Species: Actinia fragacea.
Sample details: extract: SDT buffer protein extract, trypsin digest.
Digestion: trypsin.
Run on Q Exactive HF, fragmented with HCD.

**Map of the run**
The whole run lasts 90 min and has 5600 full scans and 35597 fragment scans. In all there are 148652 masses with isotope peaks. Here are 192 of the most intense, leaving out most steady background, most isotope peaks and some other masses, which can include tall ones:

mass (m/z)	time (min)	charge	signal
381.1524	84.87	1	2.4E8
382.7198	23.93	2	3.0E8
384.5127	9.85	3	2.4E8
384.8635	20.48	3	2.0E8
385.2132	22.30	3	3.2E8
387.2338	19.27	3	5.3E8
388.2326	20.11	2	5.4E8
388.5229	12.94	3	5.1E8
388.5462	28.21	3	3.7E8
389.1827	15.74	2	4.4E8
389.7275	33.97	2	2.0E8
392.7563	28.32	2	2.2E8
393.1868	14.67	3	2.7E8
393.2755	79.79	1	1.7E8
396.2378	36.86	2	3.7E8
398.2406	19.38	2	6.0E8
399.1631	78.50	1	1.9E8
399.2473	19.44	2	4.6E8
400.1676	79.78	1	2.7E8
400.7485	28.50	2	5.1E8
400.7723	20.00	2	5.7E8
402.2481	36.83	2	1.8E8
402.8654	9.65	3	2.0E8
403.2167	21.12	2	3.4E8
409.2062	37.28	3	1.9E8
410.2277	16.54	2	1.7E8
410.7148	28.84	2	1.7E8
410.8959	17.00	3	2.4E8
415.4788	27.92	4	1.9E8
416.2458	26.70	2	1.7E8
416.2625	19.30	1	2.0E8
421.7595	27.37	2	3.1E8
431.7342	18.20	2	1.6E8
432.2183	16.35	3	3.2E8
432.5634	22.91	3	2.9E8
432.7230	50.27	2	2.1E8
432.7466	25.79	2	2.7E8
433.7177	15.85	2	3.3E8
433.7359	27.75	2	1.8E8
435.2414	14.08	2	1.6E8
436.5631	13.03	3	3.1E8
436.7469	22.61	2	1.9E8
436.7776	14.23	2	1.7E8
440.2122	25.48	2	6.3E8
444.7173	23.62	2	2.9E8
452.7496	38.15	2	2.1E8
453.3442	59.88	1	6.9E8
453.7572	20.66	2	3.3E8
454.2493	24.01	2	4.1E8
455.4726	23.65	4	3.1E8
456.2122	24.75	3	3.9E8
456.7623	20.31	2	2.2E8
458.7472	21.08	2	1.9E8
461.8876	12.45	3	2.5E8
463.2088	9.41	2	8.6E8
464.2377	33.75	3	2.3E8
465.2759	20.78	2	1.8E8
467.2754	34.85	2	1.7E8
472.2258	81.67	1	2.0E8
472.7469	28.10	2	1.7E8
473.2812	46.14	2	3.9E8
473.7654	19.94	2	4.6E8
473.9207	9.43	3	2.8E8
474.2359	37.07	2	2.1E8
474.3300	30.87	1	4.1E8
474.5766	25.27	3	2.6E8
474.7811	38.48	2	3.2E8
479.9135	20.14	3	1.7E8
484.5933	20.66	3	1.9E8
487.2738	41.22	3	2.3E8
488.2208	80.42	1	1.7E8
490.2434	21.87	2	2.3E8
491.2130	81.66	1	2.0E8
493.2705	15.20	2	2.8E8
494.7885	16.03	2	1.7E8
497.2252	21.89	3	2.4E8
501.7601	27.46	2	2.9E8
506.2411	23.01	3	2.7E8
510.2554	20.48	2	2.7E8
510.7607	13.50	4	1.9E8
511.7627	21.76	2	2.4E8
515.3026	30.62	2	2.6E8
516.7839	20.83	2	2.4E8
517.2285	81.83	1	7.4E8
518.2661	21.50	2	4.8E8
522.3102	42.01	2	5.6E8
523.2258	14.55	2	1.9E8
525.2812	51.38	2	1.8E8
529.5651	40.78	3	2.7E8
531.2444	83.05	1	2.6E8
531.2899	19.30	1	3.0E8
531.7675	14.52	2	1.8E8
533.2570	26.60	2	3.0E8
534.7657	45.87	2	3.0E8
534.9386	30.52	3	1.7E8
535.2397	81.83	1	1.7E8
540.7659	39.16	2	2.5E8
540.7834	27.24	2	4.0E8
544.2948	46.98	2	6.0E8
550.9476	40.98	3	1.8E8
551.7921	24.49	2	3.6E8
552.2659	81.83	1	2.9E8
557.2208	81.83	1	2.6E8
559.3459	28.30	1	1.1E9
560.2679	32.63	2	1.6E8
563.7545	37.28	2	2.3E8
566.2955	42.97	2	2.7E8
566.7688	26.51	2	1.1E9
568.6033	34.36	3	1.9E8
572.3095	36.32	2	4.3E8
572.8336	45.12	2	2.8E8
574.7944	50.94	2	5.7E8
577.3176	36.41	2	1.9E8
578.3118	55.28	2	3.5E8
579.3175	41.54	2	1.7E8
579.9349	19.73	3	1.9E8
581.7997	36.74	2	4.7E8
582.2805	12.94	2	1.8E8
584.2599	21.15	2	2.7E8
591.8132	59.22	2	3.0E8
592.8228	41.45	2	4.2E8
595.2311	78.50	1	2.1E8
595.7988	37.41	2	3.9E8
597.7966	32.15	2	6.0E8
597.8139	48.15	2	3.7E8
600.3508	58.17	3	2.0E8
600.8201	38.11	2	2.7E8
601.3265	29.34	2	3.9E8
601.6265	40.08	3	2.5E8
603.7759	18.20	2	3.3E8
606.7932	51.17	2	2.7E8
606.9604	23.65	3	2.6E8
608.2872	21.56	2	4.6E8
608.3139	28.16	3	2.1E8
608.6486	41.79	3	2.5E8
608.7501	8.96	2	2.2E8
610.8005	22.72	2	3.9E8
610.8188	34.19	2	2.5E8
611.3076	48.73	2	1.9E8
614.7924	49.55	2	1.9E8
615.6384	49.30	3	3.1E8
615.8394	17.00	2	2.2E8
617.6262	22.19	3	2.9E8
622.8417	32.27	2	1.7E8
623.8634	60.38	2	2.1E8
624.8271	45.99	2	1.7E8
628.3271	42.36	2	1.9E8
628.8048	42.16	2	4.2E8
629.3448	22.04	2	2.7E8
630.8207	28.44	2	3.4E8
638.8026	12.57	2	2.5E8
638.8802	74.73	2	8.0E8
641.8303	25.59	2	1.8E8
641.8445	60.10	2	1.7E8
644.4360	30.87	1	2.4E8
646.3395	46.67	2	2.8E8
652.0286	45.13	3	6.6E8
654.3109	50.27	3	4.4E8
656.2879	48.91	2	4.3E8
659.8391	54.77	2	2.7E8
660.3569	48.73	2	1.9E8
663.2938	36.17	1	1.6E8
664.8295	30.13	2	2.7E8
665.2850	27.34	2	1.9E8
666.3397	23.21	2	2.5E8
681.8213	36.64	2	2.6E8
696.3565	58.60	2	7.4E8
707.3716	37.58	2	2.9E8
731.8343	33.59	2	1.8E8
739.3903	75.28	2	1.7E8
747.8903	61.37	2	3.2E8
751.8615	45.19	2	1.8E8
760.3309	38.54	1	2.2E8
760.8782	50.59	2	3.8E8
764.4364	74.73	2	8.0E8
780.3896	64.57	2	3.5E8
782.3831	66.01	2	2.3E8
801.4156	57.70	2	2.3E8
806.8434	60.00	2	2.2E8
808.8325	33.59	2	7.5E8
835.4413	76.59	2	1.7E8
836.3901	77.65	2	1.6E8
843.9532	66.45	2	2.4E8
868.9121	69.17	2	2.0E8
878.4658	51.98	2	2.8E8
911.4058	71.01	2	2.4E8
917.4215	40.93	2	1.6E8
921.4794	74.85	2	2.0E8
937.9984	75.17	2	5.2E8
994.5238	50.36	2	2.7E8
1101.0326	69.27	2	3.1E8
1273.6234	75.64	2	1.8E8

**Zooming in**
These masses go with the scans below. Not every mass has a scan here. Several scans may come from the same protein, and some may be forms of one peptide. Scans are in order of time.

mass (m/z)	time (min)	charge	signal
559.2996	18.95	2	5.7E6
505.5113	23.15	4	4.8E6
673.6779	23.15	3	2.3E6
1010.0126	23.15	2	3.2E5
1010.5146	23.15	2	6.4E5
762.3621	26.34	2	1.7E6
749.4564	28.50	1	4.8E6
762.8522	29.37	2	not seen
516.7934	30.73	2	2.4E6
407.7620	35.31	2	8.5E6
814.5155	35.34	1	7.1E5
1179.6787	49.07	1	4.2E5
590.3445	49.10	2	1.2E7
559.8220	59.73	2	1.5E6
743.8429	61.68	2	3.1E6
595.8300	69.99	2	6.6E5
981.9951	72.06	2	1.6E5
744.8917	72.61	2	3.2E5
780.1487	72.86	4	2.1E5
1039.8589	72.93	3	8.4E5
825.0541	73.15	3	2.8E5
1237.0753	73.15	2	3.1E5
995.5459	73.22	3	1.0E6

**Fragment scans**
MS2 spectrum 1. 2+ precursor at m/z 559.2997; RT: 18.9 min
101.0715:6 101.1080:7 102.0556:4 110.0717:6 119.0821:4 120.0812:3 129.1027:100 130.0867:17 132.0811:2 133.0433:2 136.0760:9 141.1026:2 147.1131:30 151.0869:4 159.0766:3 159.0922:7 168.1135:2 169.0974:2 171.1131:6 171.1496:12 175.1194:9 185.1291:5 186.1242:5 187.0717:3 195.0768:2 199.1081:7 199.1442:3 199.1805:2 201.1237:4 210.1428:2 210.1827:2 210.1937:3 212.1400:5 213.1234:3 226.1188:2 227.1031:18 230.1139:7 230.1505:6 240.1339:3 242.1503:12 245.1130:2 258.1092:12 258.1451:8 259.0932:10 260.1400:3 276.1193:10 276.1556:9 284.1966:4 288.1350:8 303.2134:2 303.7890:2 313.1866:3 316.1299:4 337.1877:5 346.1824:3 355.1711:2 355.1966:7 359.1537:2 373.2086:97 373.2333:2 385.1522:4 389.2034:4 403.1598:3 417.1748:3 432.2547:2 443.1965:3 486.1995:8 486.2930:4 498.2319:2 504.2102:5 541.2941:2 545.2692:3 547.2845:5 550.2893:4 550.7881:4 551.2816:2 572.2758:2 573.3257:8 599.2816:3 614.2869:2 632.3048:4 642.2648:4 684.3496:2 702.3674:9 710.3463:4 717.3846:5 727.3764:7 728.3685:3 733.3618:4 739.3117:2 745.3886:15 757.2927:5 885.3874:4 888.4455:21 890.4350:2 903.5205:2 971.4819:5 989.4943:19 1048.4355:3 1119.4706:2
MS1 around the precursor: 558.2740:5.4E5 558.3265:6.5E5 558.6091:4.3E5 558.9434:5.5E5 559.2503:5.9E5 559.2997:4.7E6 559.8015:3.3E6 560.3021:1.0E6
Likeliest peptide: KTWESIPEK (prob. 99%)
From: dihydrofolate reductase (LOC116293457, A0A6P8HK35, Actinia tenebrosa)
Labelled peaks: 101.11 = a1 | 102.06 = imm E | 129.10 = y1-H2O | 130.09 = y1-NH3 | 147.11 = y1 | 159.09 = imm W | 199.11 = int. PE-CO | 201.12 = int. SI | 212.14 = b2-H2O | 213.12 = b2-NH3 | 227.10 = int. PE | 230.15 = b2 | 258.15 = y2-H2O | 260.14 = int. TW-CO | 276.16 = y2 | 288.14 = int. TW | 316.13 = int. WE | 355.20 = y3-H2O | 373.21 = y3 | 385.15 = int. WES-H2O | 403.16 = int. WES | 417.17 = int. TWE | 486.29 = y4 | 504.21 = int. TWES | 545.27 = b4 | 550.29 = p-H2O 2+ | 550.79 = p-NH3 2+ | 573.33 = y5 | 632.30 = b5 | 702.37 = y6 | 727.38 = b6-H2O | 728.37 = b6-NH3 | 745.39 = b6 | 888.45 = y7 | 971.48 = b8 | 989.49 = y8

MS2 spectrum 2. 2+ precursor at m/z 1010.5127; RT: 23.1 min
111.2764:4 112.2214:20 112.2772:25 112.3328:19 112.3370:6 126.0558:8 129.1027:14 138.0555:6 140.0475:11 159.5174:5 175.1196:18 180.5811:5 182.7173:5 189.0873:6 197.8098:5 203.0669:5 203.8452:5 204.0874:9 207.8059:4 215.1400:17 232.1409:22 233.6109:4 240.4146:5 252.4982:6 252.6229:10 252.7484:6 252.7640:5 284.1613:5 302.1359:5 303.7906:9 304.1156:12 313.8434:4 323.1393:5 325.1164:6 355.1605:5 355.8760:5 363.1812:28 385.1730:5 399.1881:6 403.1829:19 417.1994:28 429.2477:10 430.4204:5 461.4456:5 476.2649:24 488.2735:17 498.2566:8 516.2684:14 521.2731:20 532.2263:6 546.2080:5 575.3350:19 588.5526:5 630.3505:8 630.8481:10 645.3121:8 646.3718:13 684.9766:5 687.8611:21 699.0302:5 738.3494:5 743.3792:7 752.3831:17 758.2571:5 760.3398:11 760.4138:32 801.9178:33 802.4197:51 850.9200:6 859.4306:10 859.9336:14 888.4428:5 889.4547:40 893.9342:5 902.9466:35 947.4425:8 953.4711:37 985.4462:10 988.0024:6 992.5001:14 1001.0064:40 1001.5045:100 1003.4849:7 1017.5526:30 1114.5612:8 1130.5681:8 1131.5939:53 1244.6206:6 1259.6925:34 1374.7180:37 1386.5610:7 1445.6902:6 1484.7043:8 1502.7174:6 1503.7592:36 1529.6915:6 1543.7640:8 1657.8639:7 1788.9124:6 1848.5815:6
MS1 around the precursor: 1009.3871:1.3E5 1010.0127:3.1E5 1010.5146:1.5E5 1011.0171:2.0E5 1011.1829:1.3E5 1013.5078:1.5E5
Likeliest peptide: ITSDVEDKNKENAVIMGR picked at isotope +1 (prob. 99%)
From: dihydrofolate reductase (LOC116293457, A0A6P8HK35, Actinia tenebrosa)
Labelled peaks: 175.12 = y1 | 189.09 = int. TS | 203.07 = int. SD | 215.14 = b2 | 232.14 = y2 | 284.16 = b3-H2O | 302.14 = int. SDV | 304.12 = int. TSD | 363.18 = y3 | 399.19 = b4-H2O | 403.18 = int. TSDV | 417.20 = b4 | 476.26 = y4 | 488.27 = a5 | 498.26 = b5-H2O | 516.27 = b5 | 575.34 = y5 | 630.35 = y11 2+ | 630.85 = y11 2+ M+1 | 645.31 = b6 | 646.37 = y6 | 687.86 = y12 2+ | 752.38 = y13 2+ | 760.34 = b7 | 760.41 = y7 | 801.92 = y14 2+ | 802.42 = y14 2+ M+1 | 850.92 = y15-NH3 2+ | 859.43 = y15 2+ | 859.93 = y15 2+ M+1 | 889.45 = y8 | 893.93 = y16-H2O 2+ | 902.95 = y16 2+ | 953.47 = y17 2+ | 985.45 = b9-NH3 | 1001.01 = p-H2O 2+ | 1001.50 = p-NH3 2+ | 1017.55 = y9 | 1114.56 = y10-NH3 | 1130.57 = b10 | 1131.59 = y10 | 1259.69 = y11 | 1374.72 = y12 | 1503.76 = y13 | 1543.76 = b14

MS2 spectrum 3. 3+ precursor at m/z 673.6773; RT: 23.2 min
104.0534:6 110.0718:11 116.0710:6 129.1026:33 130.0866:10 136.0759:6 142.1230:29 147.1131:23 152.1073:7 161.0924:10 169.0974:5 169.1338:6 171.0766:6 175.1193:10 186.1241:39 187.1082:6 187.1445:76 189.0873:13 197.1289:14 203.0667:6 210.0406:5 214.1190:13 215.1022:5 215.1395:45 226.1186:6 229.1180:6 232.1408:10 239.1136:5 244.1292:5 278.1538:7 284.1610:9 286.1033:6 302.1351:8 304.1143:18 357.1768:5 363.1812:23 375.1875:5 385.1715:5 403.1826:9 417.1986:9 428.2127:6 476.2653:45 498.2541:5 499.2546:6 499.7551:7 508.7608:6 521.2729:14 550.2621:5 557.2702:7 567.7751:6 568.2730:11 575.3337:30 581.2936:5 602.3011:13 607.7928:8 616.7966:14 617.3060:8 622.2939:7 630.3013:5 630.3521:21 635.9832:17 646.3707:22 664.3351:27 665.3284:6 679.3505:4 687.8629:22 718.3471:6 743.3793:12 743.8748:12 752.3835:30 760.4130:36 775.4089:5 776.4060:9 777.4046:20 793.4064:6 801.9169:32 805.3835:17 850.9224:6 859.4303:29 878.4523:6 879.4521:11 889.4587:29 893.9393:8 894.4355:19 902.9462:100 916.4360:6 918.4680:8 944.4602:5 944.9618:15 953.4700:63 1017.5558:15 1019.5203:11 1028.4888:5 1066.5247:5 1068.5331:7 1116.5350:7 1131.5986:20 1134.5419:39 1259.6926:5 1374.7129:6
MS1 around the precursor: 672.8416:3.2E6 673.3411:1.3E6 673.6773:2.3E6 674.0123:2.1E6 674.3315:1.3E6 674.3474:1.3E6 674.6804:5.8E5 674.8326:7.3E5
Likeliest peptide: ITSDVEDKNKENAVIMGR (prob. 99%)
From: dihydrofolate reductase (LOC116293457, A0A6P8HK35, Actinia tenebrosa)
Labelled peaks: 104.05 = imm M | 161.09 = int. TS-CO | 171.08 = int. TS-H2O | 175.12 = y1 | 187.11 = int. DV-CO | 187.14 = a2 | 189.09 = int. TS | 197.13 = b2-H2O | 203.07 = int. SD | 215.10 = int. DV | 215.14 = b2 | 229.12 = int. VE | 232.14 = y2 | 244.13 = int. DK | 284.16 = b3-H2O | 286.10 = int. TSD-H2O | 302.14 = int. SDV | 304.11 = int. TSD | 363.18 = y3 | 403.18 = int. TSDV | 417.20 = b4 | 476.27 = y4 | 498.25 = b5-H2O | 557.27 = b10-NH3 2+ | 575.33 = y5 | 602.30 = y16 3+ | 630.35 = y11 2+ | 635.98 = y17 3+ | 646.37 = y6 | 679.35 = y12-NH3 2+ | 687.86 = y12 2+ | 743.87 = y13-NH3 2+ | 752.38 = y13 2+ | 760.41 = y7 | 793.41 = y14-NH3 2+ | 801.92 = y14 2+ | 850.92 = y15-NH3 2+ | 859.43 = y15 2+ | 889.46 = y8 | 893.94 = y16-H2O 2+ | 902.95 = y16 2+ | 944.46 = y17-H2O 2+ | 944.96 = y17-NH3 2+ | 953.47 = y17 2+ | 1017.56 = y9 | 1131.60 = y10 | 1259.69 = y11 | 1374.71 = y12

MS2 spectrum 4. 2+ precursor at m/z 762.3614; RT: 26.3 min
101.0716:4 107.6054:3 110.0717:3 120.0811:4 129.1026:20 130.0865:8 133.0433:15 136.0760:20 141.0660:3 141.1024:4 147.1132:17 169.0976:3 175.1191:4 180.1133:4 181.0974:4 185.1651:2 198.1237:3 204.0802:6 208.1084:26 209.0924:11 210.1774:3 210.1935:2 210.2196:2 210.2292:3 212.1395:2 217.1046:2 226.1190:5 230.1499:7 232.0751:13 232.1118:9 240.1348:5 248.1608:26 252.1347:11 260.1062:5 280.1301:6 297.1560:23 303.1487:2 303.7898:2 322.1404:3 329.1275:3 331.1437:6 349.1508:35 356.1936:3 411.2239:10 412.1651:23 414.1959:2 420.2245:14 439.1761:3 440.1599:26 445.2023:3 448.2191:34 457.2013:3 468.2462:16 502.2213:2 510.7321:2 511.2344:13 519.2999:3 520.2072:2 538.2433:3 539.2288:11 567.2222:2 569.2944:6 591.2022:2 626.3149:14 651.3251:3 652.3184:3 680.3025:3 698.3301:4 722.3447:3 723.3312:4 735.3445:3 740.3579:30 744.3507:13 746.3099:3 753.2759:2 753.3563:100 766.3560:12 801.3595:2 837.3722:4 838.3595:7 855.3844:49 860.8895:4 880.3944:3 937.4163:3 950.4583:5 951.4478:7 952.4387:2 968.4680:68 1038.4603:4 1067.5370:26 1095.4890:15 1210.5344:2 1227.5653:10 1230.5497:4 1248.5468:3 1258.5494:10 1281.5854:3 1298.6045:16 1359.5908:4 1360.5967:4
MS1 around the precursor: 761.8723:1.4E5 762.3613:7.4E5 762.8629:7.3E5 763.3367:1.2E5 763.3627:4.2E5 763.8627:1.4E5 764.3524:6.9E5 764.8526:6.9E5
Likeliest peptide: QPAC(cam)VIDNGTGYTK (prob. 99%)
From: Actin-related protein 3 (LOC116306201, A0A6P8J1Y2, Actinia tenebrosa)
Labelled peaks: 101.07 = a1 | 129.10 = y1-H2O | 130.09 = y1-NH3 | 133.04 = imm C(cam) | 136.08 = imm Y | 141.10 = int. PA-CO | 147.11 = y1 | 169.10 = int. PA | 198.12 = a2 | 204.08 = int. AC(cam)-CO | 208.11 = b2-H2O | 209.09 = b2-NH3 | 226.12 = b2 | 230.15 = y2-H2O | 232.08 = int. AC(cam) | 232.11 = int. C(cam)V-CO | 248.16 = y2 | 260.11 = int. C(cam)V | 280.13 = b3-NH3 | 297.16 = b3 | 322.14 = int. TGY | 329.13 = int. PAC(cam) | 331.14 = int. AC(cam)V | 411.22 = y3 | 439.18 = b4-H2O | 440.16 = b4-NH3 | 468.25 = y4 | 538.24 = b5-H2O | 539.23 = b5-NH3 | 569.29 = y5 | 626.31 = y6 | 651.33 = b6-H2O | 652.32 = b6-NH3 | 698.33 = y13 2+ | 722.34 = y7-H2O | 723.33 = y7-NH3 | 740.36 = y7 | 753.36 = p-H2O 2+ | 766.36 = b7-H2O | 837.37 = y8-H2O | 838.36 = y8-NH3 | 855.38 = y8 | 880.39 = b8-H2O | 937.42 = b9-H2O | 950.46 = y9-H2O | 951.45 = y9-NH3 | 968.47 = y9 | 1038.46 = b10-H2O | 1067.54 = y10 | 1095.49 = b11-H2O | 1210.53 = y11-NH3 | 1227.57 = y11 | 1258.55 = b12-H2O | 1281.59 = y12-NH3 | 1298.60 = y12 | 1359.59 = b13-H2O | 1360.60 = b13-NH3

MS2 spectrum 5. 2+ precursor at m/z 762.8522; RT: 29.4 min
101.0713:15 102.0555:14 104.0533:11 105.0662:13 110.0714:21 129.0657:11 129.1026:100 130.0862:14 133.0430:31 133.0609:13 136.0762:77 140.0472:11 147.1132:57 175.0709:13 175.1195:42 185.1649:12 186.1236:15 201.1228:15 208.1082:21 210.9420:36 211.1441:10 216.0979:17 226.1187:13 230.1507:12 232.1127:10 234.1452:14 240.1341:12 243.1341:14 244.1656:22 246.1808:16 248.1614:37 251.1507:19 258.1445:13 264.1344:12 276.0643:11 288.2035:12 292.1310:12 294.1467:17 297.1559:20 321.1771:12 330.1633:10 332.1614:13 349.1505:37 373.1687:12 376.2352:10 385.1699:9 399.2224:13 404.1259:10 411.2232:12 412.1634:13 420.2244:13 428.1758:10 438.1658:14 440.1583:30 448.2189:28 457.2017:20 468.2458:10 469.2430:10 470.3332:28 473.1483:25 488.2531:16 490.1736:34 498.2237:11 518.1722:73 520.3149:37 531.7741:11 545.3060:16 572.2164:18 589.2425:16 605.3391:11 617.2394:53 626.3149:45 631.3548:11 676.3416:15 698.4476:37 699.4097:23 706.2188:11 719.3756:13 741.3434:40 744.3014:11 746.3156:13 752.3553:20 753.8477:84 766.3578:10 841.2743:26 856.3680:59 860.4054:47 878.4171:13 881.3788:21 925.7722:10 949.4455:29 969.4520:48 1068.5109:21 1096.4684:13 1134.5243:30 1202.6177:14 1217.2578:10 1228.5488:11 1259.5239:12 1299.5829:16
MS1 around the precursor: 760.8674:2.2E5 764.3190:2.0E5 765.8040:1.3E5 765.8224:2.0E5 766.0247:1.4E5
Compared with scan 4, this peptide measures about 0.98 Da heavier. The peaks in common include that scan's b2, b3, y1, y2, y3, y4 and y6. Shifted by that mass: that scan's y7 to 741.34, y8 to 856.37, y9 to 969.45, y10 to 1068.51, y11 to 1228.55.
Likeliest peptide: QPAC(cam)VIDN(deam)GTGYTK (prob. 99%)
From: Actin-related protein 3 (LOC116306201, A0A6P8J1Y2, Actinia tenebrosa)
Labelled peaks: 101.07 = a1 | 129.10 = y1-H2O | 130.09 = y1-NH3 | 133.04 = imm C(cam) | 136.08 = imm Y | 147.11 = y1 | 208.11 = b2-H2O | 216.10 = int. GTG | 226.12 = b2 | 230.15 = y2-H2O | 248.16 = y2 | 297.16 = b3 | 411.22 = y3 | 440.16 = b4-NH3 | 468.25 = y4 | 626.31 = y6 | 741.34 = y7 | 753.85 = p-H2O 2+ | 766.36 = b7-H2O | 856.37 = y8 | 881.38 = b8-H2O | 969.45 = y9 | 1068.51 = y10 | 1096.47 = b11-H2O | 1228.55 = y11 | 1259.52 = b12-H2O | 1299.58 = y12

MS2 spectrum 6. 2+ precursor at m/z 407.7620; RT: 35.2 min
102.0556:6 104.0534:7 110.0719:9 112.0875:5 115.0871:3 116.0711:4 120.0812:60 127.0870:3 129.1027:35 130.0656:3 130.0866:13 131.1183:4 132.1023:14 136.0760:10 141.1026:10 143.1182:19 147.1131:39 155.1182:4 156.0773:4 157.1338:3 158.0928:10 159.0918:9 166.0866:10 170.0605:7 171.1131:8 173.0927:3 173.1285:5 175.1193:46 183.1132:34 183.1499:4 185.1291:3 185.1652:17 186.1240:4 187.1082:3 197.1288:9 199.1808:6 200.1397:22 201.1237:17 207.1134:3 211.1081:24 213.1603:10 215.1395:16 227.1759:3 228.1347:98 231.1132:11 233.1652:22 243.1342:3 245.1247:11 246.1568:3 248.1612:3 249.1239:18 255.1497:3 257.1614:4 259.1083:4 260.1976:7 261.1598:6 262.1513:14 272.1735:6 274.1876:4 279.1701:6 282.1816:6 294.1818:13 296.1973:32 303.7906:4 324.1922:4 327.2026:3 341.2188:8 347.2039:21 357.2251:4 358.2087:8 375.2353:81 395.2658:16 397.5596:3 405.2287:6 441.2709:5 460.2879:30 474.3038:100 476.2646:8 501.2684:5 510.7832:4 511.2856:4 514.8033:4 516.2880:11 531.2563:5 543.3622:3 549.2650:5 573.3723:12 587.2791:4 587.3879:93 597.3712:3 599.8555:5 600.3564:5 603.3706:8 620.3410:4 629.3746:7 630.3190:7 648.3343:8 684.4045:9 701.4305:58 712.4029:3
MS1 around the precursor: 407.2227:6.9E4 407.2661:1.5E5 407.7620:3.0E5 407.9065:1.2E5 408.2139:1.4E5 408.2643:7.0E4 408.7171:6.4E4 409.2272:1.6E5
Likeliest peptide: LNIVLSR (prob. 99%)
From: dihydrofolate reductase (LOC116293457, A0A6P8HK35, Actinia tenebrosa)
Labelled peaks: 112.09 = imm R-NH3 | 158.09 = y1-NH3 | 173.13 = int. LS-CO | 175.12 = y1 | 183.11 = int. LS-H2O | 185.17 = int. IV-CO | 200.14 = a2 | 201.12 = int. LS | 211.11 = b2-NH3 | 213.16 = int. IV | 228.13 = b2 | 245.12 = y2-NH3 | 262.15 = y2 | 324.19 = b3-NH3 | 327.20 = int. NIV | 341.22 = b3 | 357.23 = y3-H2O | 358.21 = y3-NH3 | 375.24 = y3 | 474.30 = y4 | 587.39 = y5 | 684.40 = y6-NH3 | 701.43 = y6
Probable co-eluting peptide: KFDGTVILTAR, 3+, precursor 407.57. Ions: 246.16 = y2 | 347.20 = y3 | 460.29 = y4 | 549.27 = b5 | 573.37 = y5 | 648.33 = b6

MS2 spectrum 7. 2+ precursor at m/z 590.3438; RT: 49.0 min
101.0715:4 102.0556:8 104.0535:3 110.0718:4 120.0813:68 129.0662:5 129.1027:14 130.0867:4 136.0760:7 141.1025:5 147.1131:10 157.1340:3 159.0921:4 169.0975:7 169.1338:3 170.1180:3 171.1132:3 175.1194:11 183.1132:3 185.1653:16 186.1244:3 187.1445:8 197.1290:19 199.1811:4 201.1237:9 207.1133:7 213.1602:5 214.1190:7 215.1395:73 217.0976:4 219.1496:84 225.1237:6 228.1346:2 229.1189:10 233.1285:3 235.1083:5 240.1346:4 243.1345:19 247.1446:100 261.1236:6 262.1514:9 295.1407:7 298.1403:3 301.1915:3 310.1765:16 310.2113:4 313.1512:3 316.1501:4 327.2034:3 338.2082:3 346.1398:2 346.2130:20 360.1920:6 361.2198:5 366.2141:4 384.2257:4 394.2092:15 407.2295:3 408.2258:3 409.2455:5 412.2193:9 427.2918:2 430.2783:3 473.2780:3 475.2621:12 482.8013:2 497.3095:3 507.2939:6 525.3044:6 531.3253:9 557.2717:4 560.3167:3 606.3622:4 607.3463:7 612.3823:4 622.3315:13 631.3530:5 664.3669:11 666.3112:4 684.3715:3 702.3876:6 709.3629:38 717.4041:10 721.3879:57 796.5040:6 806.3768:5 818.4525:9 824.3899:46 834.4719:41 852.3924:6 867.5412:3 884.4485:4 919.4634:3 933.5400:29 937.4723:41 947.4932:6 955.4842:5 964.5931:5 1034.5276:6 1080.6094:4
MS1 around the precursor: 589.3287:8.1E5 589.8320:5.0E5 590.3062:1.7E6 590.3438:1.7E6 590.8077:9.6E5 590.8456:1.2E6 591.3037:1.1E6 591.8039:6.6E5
Likeliest peptide: VFVIGGPTVYK (prob. 99%)
From: dihydrofolate reductase (LOC116293457, A0A6P8HK35, Actinia tenebrosa)
Labelled peaks: 120.08 = imm F | 129.10 = y1-H2O | 130.09 = y1-NH3 | 136.08 = imm Y | 147.11 = y1 | 171.11 = int. IG | 183.11 = int. TV-H2O | 185.17 = int. VI-CO | 201.12 = int. TV | 213.16 = int. VI | 219.15 = a2 | 228.13 = int. IGG | 247.14 = b2 | 310.18 = y2 | 313.15 = int. GGPT | 327.20 = int. VIGG | 346.21 = b3 | 409.25 = y3 | 607.35 = y5 | 664.37 = y6 | 721.39 = y7 | 834.47 = y8 | 933.54 = y9 | 1080.61 = y10
Probable co-eluting peptide: EILDSFNVSR, 2+, precursor 590.31. Ions: 175.12 = y1 | 243.13 = b2 | 262.15 = y2 | 361.22 = y3 | 475.26 = y4 | 622.33 = y5 | 709.36 = y6 | 824.39 = y7 | 937.47 = y8

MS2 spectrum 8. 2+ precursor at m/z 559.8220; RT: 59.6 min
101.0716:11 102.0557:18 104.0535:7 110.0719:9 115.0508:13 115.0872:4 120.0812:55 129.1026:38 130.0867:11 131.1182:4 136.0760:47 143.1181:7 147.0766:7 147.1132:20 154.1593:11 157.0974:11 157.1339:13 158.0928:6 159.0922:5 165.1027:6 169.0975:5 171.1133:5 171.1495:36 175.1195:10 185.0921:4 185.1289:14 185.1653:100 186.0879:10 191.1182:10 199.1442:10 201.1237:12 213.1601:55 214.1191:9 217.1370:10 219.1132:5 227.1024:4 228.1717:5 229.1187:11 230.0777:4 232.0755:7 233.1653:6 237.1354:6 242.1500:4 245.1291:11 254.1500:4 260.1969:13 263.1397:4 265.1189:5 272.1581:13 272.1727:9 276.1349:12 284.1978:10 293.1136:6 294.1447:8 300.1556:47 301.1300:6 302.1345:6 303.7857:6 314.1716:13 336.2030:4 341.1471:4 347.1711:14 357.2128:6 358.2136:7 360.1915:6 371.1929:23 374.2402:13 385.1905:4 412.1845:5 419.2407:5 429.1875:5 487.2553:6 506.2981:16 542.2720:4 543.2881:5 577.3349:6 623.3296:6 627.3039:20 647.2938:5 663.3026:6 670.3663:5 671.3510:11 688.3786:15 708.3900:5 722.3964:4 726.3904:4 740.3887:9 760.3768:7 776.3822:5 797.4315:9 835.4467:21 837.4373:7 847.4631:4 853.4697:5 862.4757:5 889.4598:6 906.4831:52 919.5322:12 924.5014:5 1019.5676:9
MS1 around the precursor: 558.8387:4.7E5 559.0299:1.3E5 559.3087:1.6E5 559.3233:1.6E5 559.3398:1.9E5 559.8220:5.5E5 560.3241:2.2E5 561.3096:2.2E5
Likeliest peptide: VLAFQWNIK (prob. 99%)
From: Uncharacterized protein LOC116290842 (LOC116290842, A0A6P8HFQ7, Actinia tenebrosa)
Labelled peaks: 101.07 = imm Q | 120.08 = imm F | 129.10 = y1-H2O | 130.09 = y1-NH3 | 147.11 = y1 | 159.09 = imm W | 185.17 = a2 | 213.16 = b2 | 260.20 = y2 | 284.20 = b3 | 347.17 = int. AFQ | 357.21 = y3-NH3 | 374.24 = y3 | 429.19 = int. QWN | 542.27 = int. QWNI | 543.29 = y4-NH3 | 671.35 = y5-NH3 | 688.38 = y5 | 835.45 = y6 | 889.46 = y7-NH3 | 906.48 = y7 | 1019.57 = y8

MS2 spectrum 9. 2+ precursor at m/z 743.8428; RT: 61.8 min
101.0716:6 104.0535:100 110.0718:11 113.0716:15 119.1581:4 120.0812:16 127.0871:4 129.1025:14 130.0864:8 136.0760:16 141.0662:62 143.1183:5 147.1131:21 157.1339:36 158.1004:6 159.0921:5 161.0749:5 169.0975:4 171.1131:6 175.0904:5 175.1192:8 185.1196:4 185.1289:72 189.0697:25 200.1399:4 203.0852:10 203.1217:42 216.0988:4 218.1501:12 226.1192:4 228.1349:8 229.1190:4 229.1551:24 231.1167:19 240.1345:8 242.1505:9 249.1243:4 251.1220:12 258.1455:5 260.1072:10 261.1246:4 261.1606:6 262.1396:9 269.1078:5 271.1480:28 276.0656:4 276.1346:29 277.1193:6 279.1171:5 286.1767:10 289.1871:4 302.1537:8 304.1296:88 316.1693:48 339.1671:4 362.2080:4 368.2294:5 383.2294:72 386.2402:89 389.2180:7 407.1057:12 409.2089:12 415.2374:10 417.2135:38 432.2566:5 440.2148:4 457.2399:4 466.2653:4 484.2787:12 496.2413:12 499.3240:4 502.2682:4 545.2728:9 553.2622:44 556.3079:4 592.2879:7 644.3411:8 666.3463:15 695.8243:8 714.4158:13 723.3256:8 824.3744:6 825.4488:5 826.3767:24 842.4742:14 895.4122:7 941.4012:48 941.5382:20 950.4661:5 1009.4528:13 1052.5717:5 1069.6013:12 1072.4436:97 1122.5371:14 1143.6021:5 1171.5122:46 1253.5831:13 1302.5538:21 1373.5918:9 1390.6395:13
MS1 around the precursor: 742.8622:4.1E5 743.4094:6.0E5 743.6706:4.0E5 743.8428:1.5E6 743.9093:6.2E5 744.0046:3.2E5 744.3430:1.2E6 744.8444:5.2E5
Likeliest peptide: LAMVMDC(cam)IGSFDK (prob. 99%)
From: Uncharacterized protein LOC116290842 (LOC116290842, A0A6P8HFQ7, Actinia tenebrosa)
Labelled peaks: 104.05 = imm M | 120.08 = imm F | 129.10 = y1-H2O | 130.09 = y1-NH3 | 147.11 = y1 | 157.13 = a2 | 185.13 = b2 | 240.13 = int. IGS-H2O | 258.15 = int. IGS | 262.14 = y2 | 302.15 = int. AMV | 316.17 = b3 | 407.11 = int. MDC(cam) | 409.21 = y3 | 415.24 = b4 | 496.24 = y4 | 553.26 = y5 | 666.35 = y6 | 826.38 = y7 | 941.40 = y8 | 1072.44 = y9 | 1171.51 = y10 | 1302.55 = y11 | 1373.59 = y12
Probable co-eluting peptide: MGASTEYVHMLNATMC(cam)AVSR, 3+, precursor 743.67. Ions: 175.12 = y1 | 189.07 = b2 | 260.11 = b3 | 432.26 = y4 | 592.29 = y5 | 723.33 = y6 | 824.37 = y7 | 895.41 = y8 | 1009.45 = y9 | 1122.54 = y10 | 1253.58 = y11 | 1390.64 = y12

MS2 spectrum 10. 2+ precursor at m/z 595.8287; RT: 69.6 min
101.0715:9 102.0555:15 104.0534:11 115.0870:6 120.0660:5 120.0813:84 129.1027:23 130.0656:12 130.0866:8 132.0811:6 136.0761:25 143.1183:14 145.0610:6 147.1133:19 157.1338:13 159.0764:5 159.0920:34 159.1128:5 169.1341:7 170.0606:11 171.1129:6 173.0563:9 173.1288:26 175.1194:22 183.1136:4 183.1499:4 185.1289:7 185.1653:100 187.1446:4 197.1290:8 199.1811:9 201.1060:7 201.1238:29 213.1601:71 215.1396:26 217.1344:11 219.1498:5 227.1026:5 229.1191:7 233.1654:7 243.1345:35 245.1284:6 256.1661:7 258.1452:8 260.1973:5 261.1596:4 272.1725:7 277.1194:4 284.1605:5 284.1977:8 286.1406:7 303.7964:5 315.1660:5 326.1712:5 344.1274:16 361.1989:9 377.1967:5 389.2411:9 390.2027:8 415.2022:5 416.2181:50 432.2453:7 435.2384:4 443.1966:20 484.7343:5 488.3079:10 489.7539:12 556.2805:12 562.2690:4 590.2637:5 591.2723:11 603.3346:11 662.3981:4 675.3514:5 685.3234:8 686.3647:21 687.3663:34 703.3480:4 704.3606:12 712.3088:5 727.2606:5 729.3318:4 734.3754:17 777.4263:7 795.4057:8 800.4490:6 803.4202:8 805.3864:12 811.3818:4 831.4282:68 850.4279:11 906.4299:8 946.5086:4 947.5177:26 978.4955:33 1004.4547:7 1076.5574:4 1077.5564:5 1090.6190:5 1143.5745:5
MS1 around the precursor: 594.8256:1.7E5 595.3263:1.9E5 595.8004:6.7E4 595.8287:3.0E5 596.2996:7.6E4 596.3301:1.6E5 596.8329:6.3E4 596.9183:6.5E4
Likeliest peptide: LVFPMDVLEK (prob. 99%)
From: Minor histocompatibility antigen H13-like isoform X1 (LOC116287272, A0A6P8H2Y0, Actinia tenebrosa)
Labelled peaks: 102.06 = imm E | 104.05 = imm M | 120.08 = imm F | 129.10 = y1-H2O | 130.09 = y1-NH3 | 147.11 = y1 | 185.17 = a2 | 213.16 = b2 | 258.15 = y2-H2O | 344.13 = int. PMD | 389.24 = y3 | 416.22 = y7 2+ | 443.20 = int. PMDV | 488.31 = y4 | 489.75 = y8 2+ | 556.28 = int. PMDVL | 603.33 = y5 | 675.35 = a6 | 685.32 = int. PMDVLE | 703.35 = b6 | 734.38 = y6 | 831.43 = y7 | 978.50 = y8 | 1077.56 = y9

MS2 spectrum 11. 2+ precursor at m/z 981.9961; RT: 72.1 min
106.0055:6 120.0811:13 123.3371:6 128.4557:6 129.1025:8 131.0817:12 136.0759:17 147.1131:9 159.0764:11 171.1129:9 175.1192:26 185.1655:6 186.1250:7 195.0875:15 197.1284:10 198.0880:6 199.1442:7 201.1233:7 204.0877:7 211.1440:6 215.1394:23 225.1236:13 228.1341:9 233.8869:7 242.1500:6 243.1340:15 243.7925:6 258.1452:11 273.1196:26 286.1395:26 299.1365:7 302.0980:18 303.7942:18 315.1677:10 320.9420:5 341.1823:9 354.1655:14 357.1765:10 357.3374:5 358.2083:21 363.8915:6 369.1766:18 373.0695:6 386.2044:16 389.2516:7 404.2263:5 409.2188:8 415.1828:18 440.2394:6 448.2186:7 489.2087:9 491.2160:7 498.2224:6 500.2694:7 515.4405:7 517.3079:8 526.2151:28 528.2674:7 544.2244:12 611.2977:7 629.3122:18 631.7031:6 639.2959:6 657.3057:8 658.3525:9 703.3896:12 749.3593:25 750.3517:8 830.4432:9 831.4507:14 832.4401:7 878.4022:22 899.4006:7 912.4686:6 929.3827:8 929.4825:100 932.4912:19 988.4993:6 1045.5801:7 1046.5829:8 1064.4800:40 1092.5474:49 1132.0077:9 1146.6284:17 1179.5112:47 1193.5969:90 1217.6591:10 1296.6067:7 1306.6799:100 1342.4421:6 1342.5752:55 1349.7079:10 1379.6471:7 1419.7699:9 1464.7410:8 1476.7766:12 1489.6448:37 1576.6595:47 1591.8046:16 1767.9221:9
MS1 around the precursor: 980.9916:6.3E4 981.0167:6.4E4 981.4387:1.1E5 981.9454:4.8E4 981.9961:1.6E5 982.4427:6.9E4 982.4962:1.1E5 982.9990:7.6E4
Likeliest peptide: ELEDGIITYPEWQTLR (prob. 99%)
From: Transmembrane prolyl 4-hydroxylase-like (LOC116299131, A0A6P8IDN3, Actinia tenebrosa)
Labelled peaks: 136.08 = imm Y | 175.12 = y1 | 215.14 = a2 | 225.12 = b2-H2O | 243.13 = b2 | 286.14 = int. DGI | 302.10 = int. EDG | 354.17 = b3-H2O | 389.25 = y3 | 415.18 = int. LEDG | 491.22 = int. TYPE | 517.31 = y4 | 526.22 = b5-H2O | 544.22 = b5 | 629.31 = a6 | 639.30 = b6-H2O | 657.31 = b6 | 703.39 = y5 | 832.44 = y6 | 912.47 = y7-NH3 | 929.48 = y7 | 1092.55 = y8 | 1193.60 = y9 | 1306.68 = y10 | 1419.77 = y11 | 1476.78 = y12 | 1591.80 = y13

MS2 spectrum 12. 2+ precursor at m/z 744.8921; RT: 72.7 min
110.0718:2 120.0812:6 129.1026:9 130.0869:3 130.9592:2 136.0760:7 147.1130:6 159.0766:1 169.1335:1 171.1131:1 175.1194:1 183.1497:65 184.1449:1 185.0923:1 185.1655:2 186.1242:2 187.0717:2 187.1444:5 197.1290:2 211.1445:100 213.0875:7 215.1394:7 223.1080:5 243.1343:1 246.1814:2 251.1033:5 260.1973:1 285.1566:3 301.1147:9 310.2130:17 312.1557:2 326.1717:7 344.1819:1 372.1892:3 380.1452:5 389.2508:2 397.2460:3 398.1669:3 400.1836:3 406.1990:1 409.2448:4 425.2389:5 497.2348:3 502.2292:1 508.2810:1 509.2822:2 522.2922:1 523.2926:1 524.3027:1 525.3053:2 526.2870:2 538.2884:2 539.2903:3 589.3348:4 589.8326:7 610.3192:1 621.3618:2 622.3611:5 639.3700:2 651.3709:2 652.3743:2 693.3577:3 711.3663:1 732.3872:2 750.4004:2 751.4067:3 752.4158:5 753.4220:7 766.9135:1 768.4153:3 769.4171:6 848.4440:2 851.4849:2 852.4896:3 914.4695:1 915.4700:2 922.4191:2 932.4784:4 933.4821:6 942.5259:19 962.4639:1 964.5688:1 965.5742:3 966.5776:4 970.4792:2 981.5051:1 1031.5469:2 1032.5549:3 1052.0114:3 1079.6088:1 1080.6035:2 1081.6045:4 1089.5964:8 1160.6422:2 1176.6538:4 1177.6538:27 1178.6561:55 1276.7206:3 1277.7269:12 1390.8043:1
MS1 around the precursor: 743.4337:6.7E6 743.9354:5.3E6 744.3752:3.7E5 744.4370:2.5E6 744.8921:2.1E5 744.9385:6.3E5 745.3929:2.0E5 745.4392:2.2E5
Likeliest peptide: DANVFPIEVDLTR (prob. 90%)
From: PRKCA-binding protein (LOC116291221, A0A6P8HER7, Actinia tenebrosa)
Labelled peaks: 120.08 = imm F | 159.08 = a2 | 175.12 = y1 | 187.07 = b2 | 301.11 = b3 | 372.19 = a4 | 389.25 = y3 | 400.18 = b4 | 732.39 = y6 | 942.53 = y8 | 1089.60 = y9

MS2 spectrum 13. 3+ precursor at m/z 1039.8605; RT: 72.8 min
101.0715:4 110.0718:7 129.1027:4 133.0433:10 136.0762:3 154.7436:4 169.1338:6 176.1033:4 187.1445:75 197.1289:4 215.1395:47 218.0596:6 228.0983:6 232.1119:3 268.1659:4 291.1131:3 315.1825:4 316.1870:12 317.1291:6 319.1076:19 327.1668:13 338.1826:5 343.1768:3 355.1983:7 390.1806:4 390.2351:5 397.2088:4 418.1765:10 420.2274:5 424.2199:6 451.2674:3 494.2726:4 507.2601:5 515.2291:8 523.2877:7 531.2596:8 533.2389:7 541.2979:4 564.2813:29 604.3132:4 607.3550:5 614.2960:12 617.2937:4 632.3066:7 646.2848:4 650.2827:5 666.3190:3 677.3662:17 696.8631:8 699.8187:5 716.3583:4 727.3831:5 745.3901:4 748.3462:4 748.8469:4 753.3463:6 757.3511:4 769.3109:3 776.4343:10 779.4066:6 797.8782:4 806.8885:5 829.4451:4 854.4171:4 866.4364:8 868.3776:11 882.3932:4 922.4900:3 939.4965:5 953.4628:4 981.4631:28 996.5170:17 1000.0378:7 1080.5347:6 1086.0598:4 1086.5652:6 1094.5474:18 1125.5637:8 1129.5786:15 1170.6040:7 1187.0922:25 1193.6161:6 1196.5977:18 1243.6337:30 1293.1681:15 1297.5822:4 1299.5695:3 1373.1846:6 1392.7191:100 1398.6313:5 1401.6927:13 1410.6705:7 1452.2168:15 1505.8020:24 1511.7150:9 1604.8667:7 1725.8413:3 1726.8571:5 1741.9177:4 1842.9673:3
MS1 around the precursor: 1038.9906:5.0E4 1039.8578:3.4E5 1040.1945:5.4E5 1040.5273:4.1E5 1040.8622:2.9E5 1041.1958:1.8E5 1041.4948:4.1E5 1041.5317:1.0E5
Likeliest peptide: TLTGC(cam)VIDSGDGVTHVIPVAEGYVIGSC(cam)IK (prob. 99%)
From: Actin-related protein 3 (LOC116306201, A0A6P8J1Y2, Actinia tenebrosa)
Labelled peaks: 110.07 = imm H | 129.10 = y1-H2O | 133.04 = imm C(cam) | 136.08 = imm Y | 187.14 = a2 | 197.13 = b2-H2O | 215.14 = b2 | 218.06 = int. GC(cam) | 268.17 = int. PVA | 316.19 = b3 | 317.13 = int. GC(cam)V | 319.11 = int. TGC(cam) | 338.18 = int. VTH | 355.20 = b4-H2O | 397.21 = int. PVAE | 418.18 = int. TGC(cam)V | 420.23 = y3 | 451.27 = int. THVI | 507.26 = y4 | 515.23 = b5-H2O | 533.24 = b5 | 564.28 = y5 | 604.31 = a6 | 614.30 = b6-H2O | 617.29 = int. PVAEGY | 632.31 = b6 | 677.37 = y6 | 696.86 = y13 2+ | 727.38 = b7-H2O | 745.39 = b7 | 748.35 = b15-H2O 2+ | 748.85 = b15-H2O 2+ M+1 | 757.35 = b15 2+ | 776.43 = y7 | 797.88 = b16-H2O 2+ | 806.89 = b16 2+ | 854.42 = b17-H2O 2+ | 939.50 = y8 | 996.52 = y9 | 1000.04 = y19 2+ | 1086.06 = y21 2+ | 1086.57 = y21 2+ M+1 | 1125.56 = y10 | 1129.58 = y22 2+ | 1187.09 = y23 2+ | 1196.60 = y11 | 1243.63 = y24 2+ | 1293.17 = y25 2+ | 1373.18 = y26 2+ | 1392.72 = y13 | 1401.69 = y27 2+ | 1452.22 = y28 2+ | 1505.80 = y14 | 1604.87 = y15 | 1725.84 = b17 | 1726.86 = b17 M+1 | 1741.92 = y16 | 1842.97 = y17

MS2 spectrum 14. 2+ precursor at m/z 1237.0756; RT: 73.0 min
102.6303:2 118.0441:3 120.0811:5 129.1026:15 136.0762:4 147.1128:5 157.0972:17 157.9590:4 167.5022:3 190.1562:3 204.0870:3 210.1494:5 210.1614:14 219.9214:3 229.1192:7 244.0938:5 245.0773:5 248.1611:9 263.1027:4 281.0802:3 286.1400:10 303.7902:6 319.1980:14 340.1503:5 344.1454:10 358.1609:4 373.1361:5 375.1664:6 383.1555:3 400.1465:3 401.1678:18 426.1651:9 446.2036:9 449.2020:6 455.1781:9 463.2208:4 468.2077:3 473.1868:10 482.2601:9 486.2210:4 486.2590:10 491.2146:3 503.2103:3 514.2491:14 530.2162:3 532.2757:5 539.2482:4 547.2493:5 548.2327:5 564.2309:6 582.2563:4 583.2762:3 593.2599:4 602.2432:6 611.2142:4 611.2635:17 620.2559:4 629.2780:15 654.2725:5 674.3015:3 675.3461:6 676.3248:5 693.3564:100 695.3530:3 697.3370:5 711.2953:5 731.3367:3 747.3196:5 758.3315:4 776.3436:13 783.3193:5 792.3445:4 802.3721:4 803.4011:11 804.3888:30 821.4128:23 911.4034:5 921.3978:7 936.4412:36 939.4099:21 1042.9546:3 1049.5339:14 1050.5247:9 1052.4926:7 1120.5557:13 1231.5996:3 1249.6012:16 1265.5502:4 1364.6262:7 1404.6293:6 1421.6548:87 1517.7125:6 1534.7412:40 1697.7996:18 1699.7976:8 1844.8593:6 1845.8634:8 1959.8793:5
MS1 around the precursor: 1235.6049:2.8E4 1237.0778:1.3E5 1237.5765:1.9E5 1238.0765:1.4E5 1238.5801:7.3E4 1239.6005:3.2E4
Likeliest peptide: GVEDLDFYIGDEAIDQPNYATK (prob. 99%)
From: Actin-related protein 3 (LOC116306201, A0A6P8J1Y2, Actinia tenebrosa)
Labelled peaks: 120.08 = imm F | 129.10 = a2 | 136.08 = imm Y | 147.11 = y1 | 157.10 = b2 | 229.12 = int. VE | 244.09 = int. DQ | 245.08 = int. ED | 248.16 = y2 | 263.10 = int. DF | 286.14 = b3 | 319.20 = y3 | 340.15 = int. EDL-H2O | 344.15 = int. VED | 358.16 = int. EDL | 373.14 = int. GDEA | 375.17 = int. PNY | 383.16 = b4-H2O | 401.17 = b4 | 426.17 = int. DFY | 446.20 = int. PNYA | 449.20 = int. YIGD | 473.19 = int. EDLD | 482.26 = y4 | 486.26 = a5 | 491.21 = int. DLDF | 514.25 = b5 | 539.25 = int. LDFY | 547.25 = int. PNYAT | 611.26 = b6-H2O | 629.28 = b6 | 674.30 = y12-NH3 2+ | 675.35 = y6-H2O | 676.32 = y6-NH3 | 693.36 = y6 | 758.33 = b7-H2O | 776.34 = b7 | 803.40 = y7-H2O | 804.39 = y7-NH3 | 821.41 = y7 | 921.40 = b8-H2O | 936.44 = y8 | 939.41 = b8 | 1049.53 = y9 | 1052.49 = b9 | 1120.56 = y10 | 1231.60 = y11-H2O | 1249.60 = y11 | 1364.63 = y12 | 1404.63 = y13-NH3 | 1421.65 = y13 | 1517.71 = y14-NH3 | 1534.74 = y14 | 1697.80 = y15 | 1844.86 = y16 | 1845.86 = y16 M+1 | 1959.88 = y17

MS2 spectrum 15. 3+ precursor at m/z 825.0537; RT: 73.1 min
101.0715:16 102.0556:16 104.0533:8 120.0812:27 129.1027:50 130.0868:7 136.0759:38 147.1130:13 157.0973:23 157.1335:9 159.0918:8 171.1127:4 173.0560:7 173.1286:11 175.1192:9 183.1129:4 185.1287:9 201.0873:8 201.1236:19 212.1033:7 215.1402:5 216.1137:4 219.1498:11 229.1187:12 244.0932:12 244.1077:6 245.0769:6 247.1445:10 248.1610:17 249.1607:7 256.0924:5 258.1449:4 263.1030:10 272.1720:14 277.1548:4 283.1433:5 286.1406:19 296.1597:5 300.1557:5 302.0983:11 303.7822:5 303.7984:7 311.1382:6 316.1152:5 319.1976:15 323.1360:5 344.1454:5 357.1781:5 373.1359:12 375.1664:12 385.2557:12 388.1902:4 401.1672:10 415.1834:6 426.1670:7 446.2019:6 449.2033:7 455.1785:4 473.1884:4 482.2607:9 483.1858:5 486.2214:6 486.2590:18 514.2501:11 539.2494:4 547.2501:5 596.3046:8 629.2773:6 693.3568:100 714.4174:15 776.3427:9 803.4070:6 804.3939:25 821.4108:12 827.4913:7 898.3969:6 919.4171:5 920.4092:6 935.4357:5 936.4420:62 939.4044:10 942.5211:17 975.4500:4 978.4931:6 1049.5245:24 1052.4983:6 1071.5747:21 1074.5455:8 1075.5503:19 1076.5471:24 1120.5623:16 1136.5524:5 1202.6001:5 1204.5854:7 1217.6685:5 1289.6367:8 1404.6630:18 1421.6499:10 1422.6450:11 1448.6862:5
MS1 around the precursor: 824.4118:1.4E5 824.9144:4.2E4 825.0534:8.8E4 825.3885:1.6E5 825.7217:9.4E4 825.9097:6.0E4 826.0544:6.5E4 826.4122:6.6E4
The same neutral mass as scan 14, in a different charge state and at about the same time. The peaks in common include scan 14's y3, y4, y6, y7, y8, y9, y10 and y13.
Likeliest peptide: GVEDLDFYIGDEAIDQPNYATK (prob. 99%)
From: Actin-related protein 3 (LOC116306201, A0A6P8J1Y2, Actinia tenebrosa)
Labelled peaks: 101.07 = imm Q | 102.06 = imm E | 120.08 = imm F | 129.10 = a2 | 130.09 = y1-NH3 | 136.08 = imm Y | 147.11 = y1 | 157.10 = b2 | 157.13 = int. AI-CO | 171.11 = int. IG | 173.06 = int. GD | 185.13 = int. AI | 201.09 = int. EA | 201.12 = int. VE-CO | 212.10 = int. PN | 229.12 = int. VE | 244.09 = int. DQ | 245.08 = int. ED | 248.16 = y2 | 249.16 = int. YI-CO | 258.14 = a3 | 263.10 = int. DF | 277.15 = int. YI | 283.14 = int. FY-CO | 286.14 = b3 | 300.16 = int. AID | 302.10 = int. GDE | 311.14 = int. FY | 316.12 = int. DEA | 319.20 = y3 | 344.15 = int. VED | 357.18 = int. IDQ | 373.14 = int. GDEA | 375.17 = int. PNY | 401.17 = b4 | 415.18 = int. IGDE | 426.17 = int. DFY | 446.20 = int. PNYA | 449.20 = int. YIGD | 473.19 = int. EDLD | 482.26 = y4 | 486.26 = a5 | 514.25 = b5 | 539.25 = int. LDFY | 547.25 = int. PNYAT | 596.30 = y5 | 629.28 = b6 | 693.36 = y6 | 776.34 = b7 | 803.41 = y7-H2O | 804.39 = y7-NH3 | 821.41 = y7 | 919.42 = y8-NH3 | 936.44 = y8 | 939.40 = b8 | 1049.52 = y9 | 1052.50 = b9 | 1120.56 = y10 | 1421.65 = y13 | 1422.65 = y13 M+1

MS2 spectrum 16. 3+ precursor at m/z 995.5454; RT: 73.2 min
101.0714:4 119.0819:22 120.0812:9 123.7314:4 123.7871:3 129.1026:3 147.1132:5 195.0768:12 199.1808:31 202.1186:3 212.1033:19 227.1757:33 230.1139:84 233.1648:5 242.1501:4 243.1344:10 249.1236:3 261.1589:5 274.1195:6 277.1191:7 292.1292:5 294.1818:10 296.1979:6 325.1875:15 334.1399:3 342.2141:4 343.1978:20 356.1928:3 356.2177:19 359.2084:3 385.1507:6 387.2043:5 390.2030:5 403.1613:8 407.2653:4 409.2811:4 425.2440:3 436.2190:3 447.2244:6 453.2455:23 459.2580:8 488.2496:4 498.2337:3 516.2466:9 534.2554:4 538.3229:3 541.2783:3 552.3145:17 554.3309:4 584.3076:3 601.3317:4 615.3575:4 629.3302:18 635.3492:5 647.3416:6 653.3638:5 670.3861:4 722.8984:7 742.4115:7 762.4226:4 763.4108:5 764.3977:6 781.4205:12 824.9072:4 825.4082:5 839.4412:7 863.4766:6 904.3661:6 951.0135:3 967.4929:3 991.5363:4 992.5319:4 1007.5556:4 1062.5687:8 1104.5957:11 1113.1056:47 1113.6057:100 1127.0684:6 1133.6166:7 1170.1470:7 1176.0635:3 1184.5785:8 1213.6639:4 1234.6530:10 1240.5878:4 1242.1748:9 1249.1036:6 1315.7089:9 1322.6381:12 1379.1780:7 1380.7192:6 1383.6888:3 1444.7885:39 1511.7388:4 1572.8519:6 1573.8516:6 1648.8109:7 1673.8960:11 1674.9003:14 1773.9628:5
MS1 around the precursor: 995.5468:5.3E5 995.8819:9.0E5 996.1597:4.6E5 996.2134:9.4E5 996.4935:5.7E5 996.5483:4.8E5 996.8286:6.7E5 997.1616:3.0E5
Likeliest peptide: unassigned
Seems to contain ions of: TQIFEDGGYLTIHQDTSLQGNNFIFK, 3+, precursor 996.16. Ions: 147.11 = y1 | 230.11 = b2 | 294.18 = y2 | 343.20 = b3 | 407.27 = y3 | 554.33 = y4 | 839.44 = y7 | 967.49 = y8 | 1383.69 = y12 | 1648.81 = y14

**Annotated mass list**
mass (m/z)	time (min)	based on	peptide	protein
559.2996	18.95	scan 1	KTWESIPEK	dihydrofolate reductase (A0A6P8HK35)
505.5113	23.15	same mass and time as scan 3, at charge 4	ITSDVEDKNKENAVIMGR	dihydrofolate reductase (A0A6P8HK35)
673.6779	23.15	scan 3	ITSDVEDKNKENAVIMGR	dihydrofolate reductase (A0A6P8HK35)
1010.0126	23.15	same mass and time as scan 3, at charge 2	ITSDVEDKNKENAVIMGR	dihydrofolate reductase (A0A6P8HK35)
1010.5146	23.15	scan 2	ITSDVEDKNKENAVIMGR picked at isotope +1	dihydrofolate reductase (A0A6P8HK35)
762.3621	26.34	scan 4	QPAC(cam)VIDNGTGYTK	Actin-related protein 3 (A0A6P8J1Y2)
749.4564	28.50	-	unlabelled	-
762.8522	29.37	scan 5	QPAC(cam)VIDN(deam)GTGYTK	Actin-related protein 3 (A0A6P8J1Y2)
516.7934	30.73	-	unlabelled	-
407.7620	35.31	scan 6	LNIVLSR	dihydrofolate reductase (A0A6P8HK35)
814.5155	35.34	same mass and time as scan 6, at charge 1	LNIVLSR	dihydrofolate reductase (A0A6P8HK35)
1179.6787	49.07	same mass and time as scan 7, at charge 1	VFVIGGPTVYK	dihydrofolate reductase (A0A6P8HK35)
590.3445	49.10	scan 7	VFVIGGPTVYK	dihydrofolate reductase (A0A6P8HK35)
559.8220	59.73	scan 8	VLAFQWNIK	Uncharacterized protein LOC116290842 (A0A6P8HFQ7)
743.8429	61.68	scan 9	LAMVMDC(cam)IGSFDK	Uncharacterized protein LOC116290842 (A0A6P8HFQ7)
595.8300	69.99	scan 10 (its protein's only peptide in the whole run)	LVFPMDVLEK	Minor histocompatibility antigen H13-like isoform X1 (A0A6P8H2Y0) (rests on one peptide)
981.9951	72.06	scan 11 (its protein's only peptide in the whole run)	ELEDGIITYPEWQTLR	Transmembrane prolyl 4-hydroxylase-like (A0A6P8IDN3) (rests on one peptide)
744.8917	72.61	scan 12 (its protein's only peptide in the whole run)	DANVFPIEVDLTR	PRKCA-binding protein (A0A6P8HER7) (rests on one peptide)
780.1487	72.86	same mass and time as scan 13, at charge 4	TLTGC(cam)VIDSGDGVTHVIPVAEGYVIGSC(cam)IK	Actin-related protein 3 (A0A6P8J1Y2)
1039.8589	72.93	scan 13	TLTGC(cam)VIDSGDGVTHVIPVAEGYVIGSC(cam)IK	Actin-related protein 3 (A0A6P8J1Y2)
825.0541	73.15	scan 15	GVEDLDFYIGDEAIDQPNYATK	Actin-related protein 3 (A0A6P8J1Y2)
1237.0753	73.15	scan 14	GVEDLDFYIGDEAIDQPNYATK	Actin-related protein 3 (A0A6P8J1Y2)
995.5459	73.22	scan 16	unlabelled	-

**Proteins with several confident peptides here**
- Scans 1, 2, 3, 6 and 7: 4 peptides of dihydrofolate reductase (LOC116293457, A0A6P8HK35, Actinia tenebrosa). These scans cover residues 40-66, 74-80 and 115-125 of its 187 residues.
- Scans 4, 5, 13, 14 and 15: 3 peptides of Actin-related protein 3 (LOC116306201, A0A6P8J1Y2, Actinia tenebrosa). These scans cover residues 5-18, 54-75 and 162-191 of its 418 residues.
- Scans 8 and 9: 2 peptides of Uncharacterized protein LOC116290842 (LOC116290842, A0A6P8HFQ7, Actinia tenebrosa). These scans cover residues 196-208 and 270-278 of its 462 residues.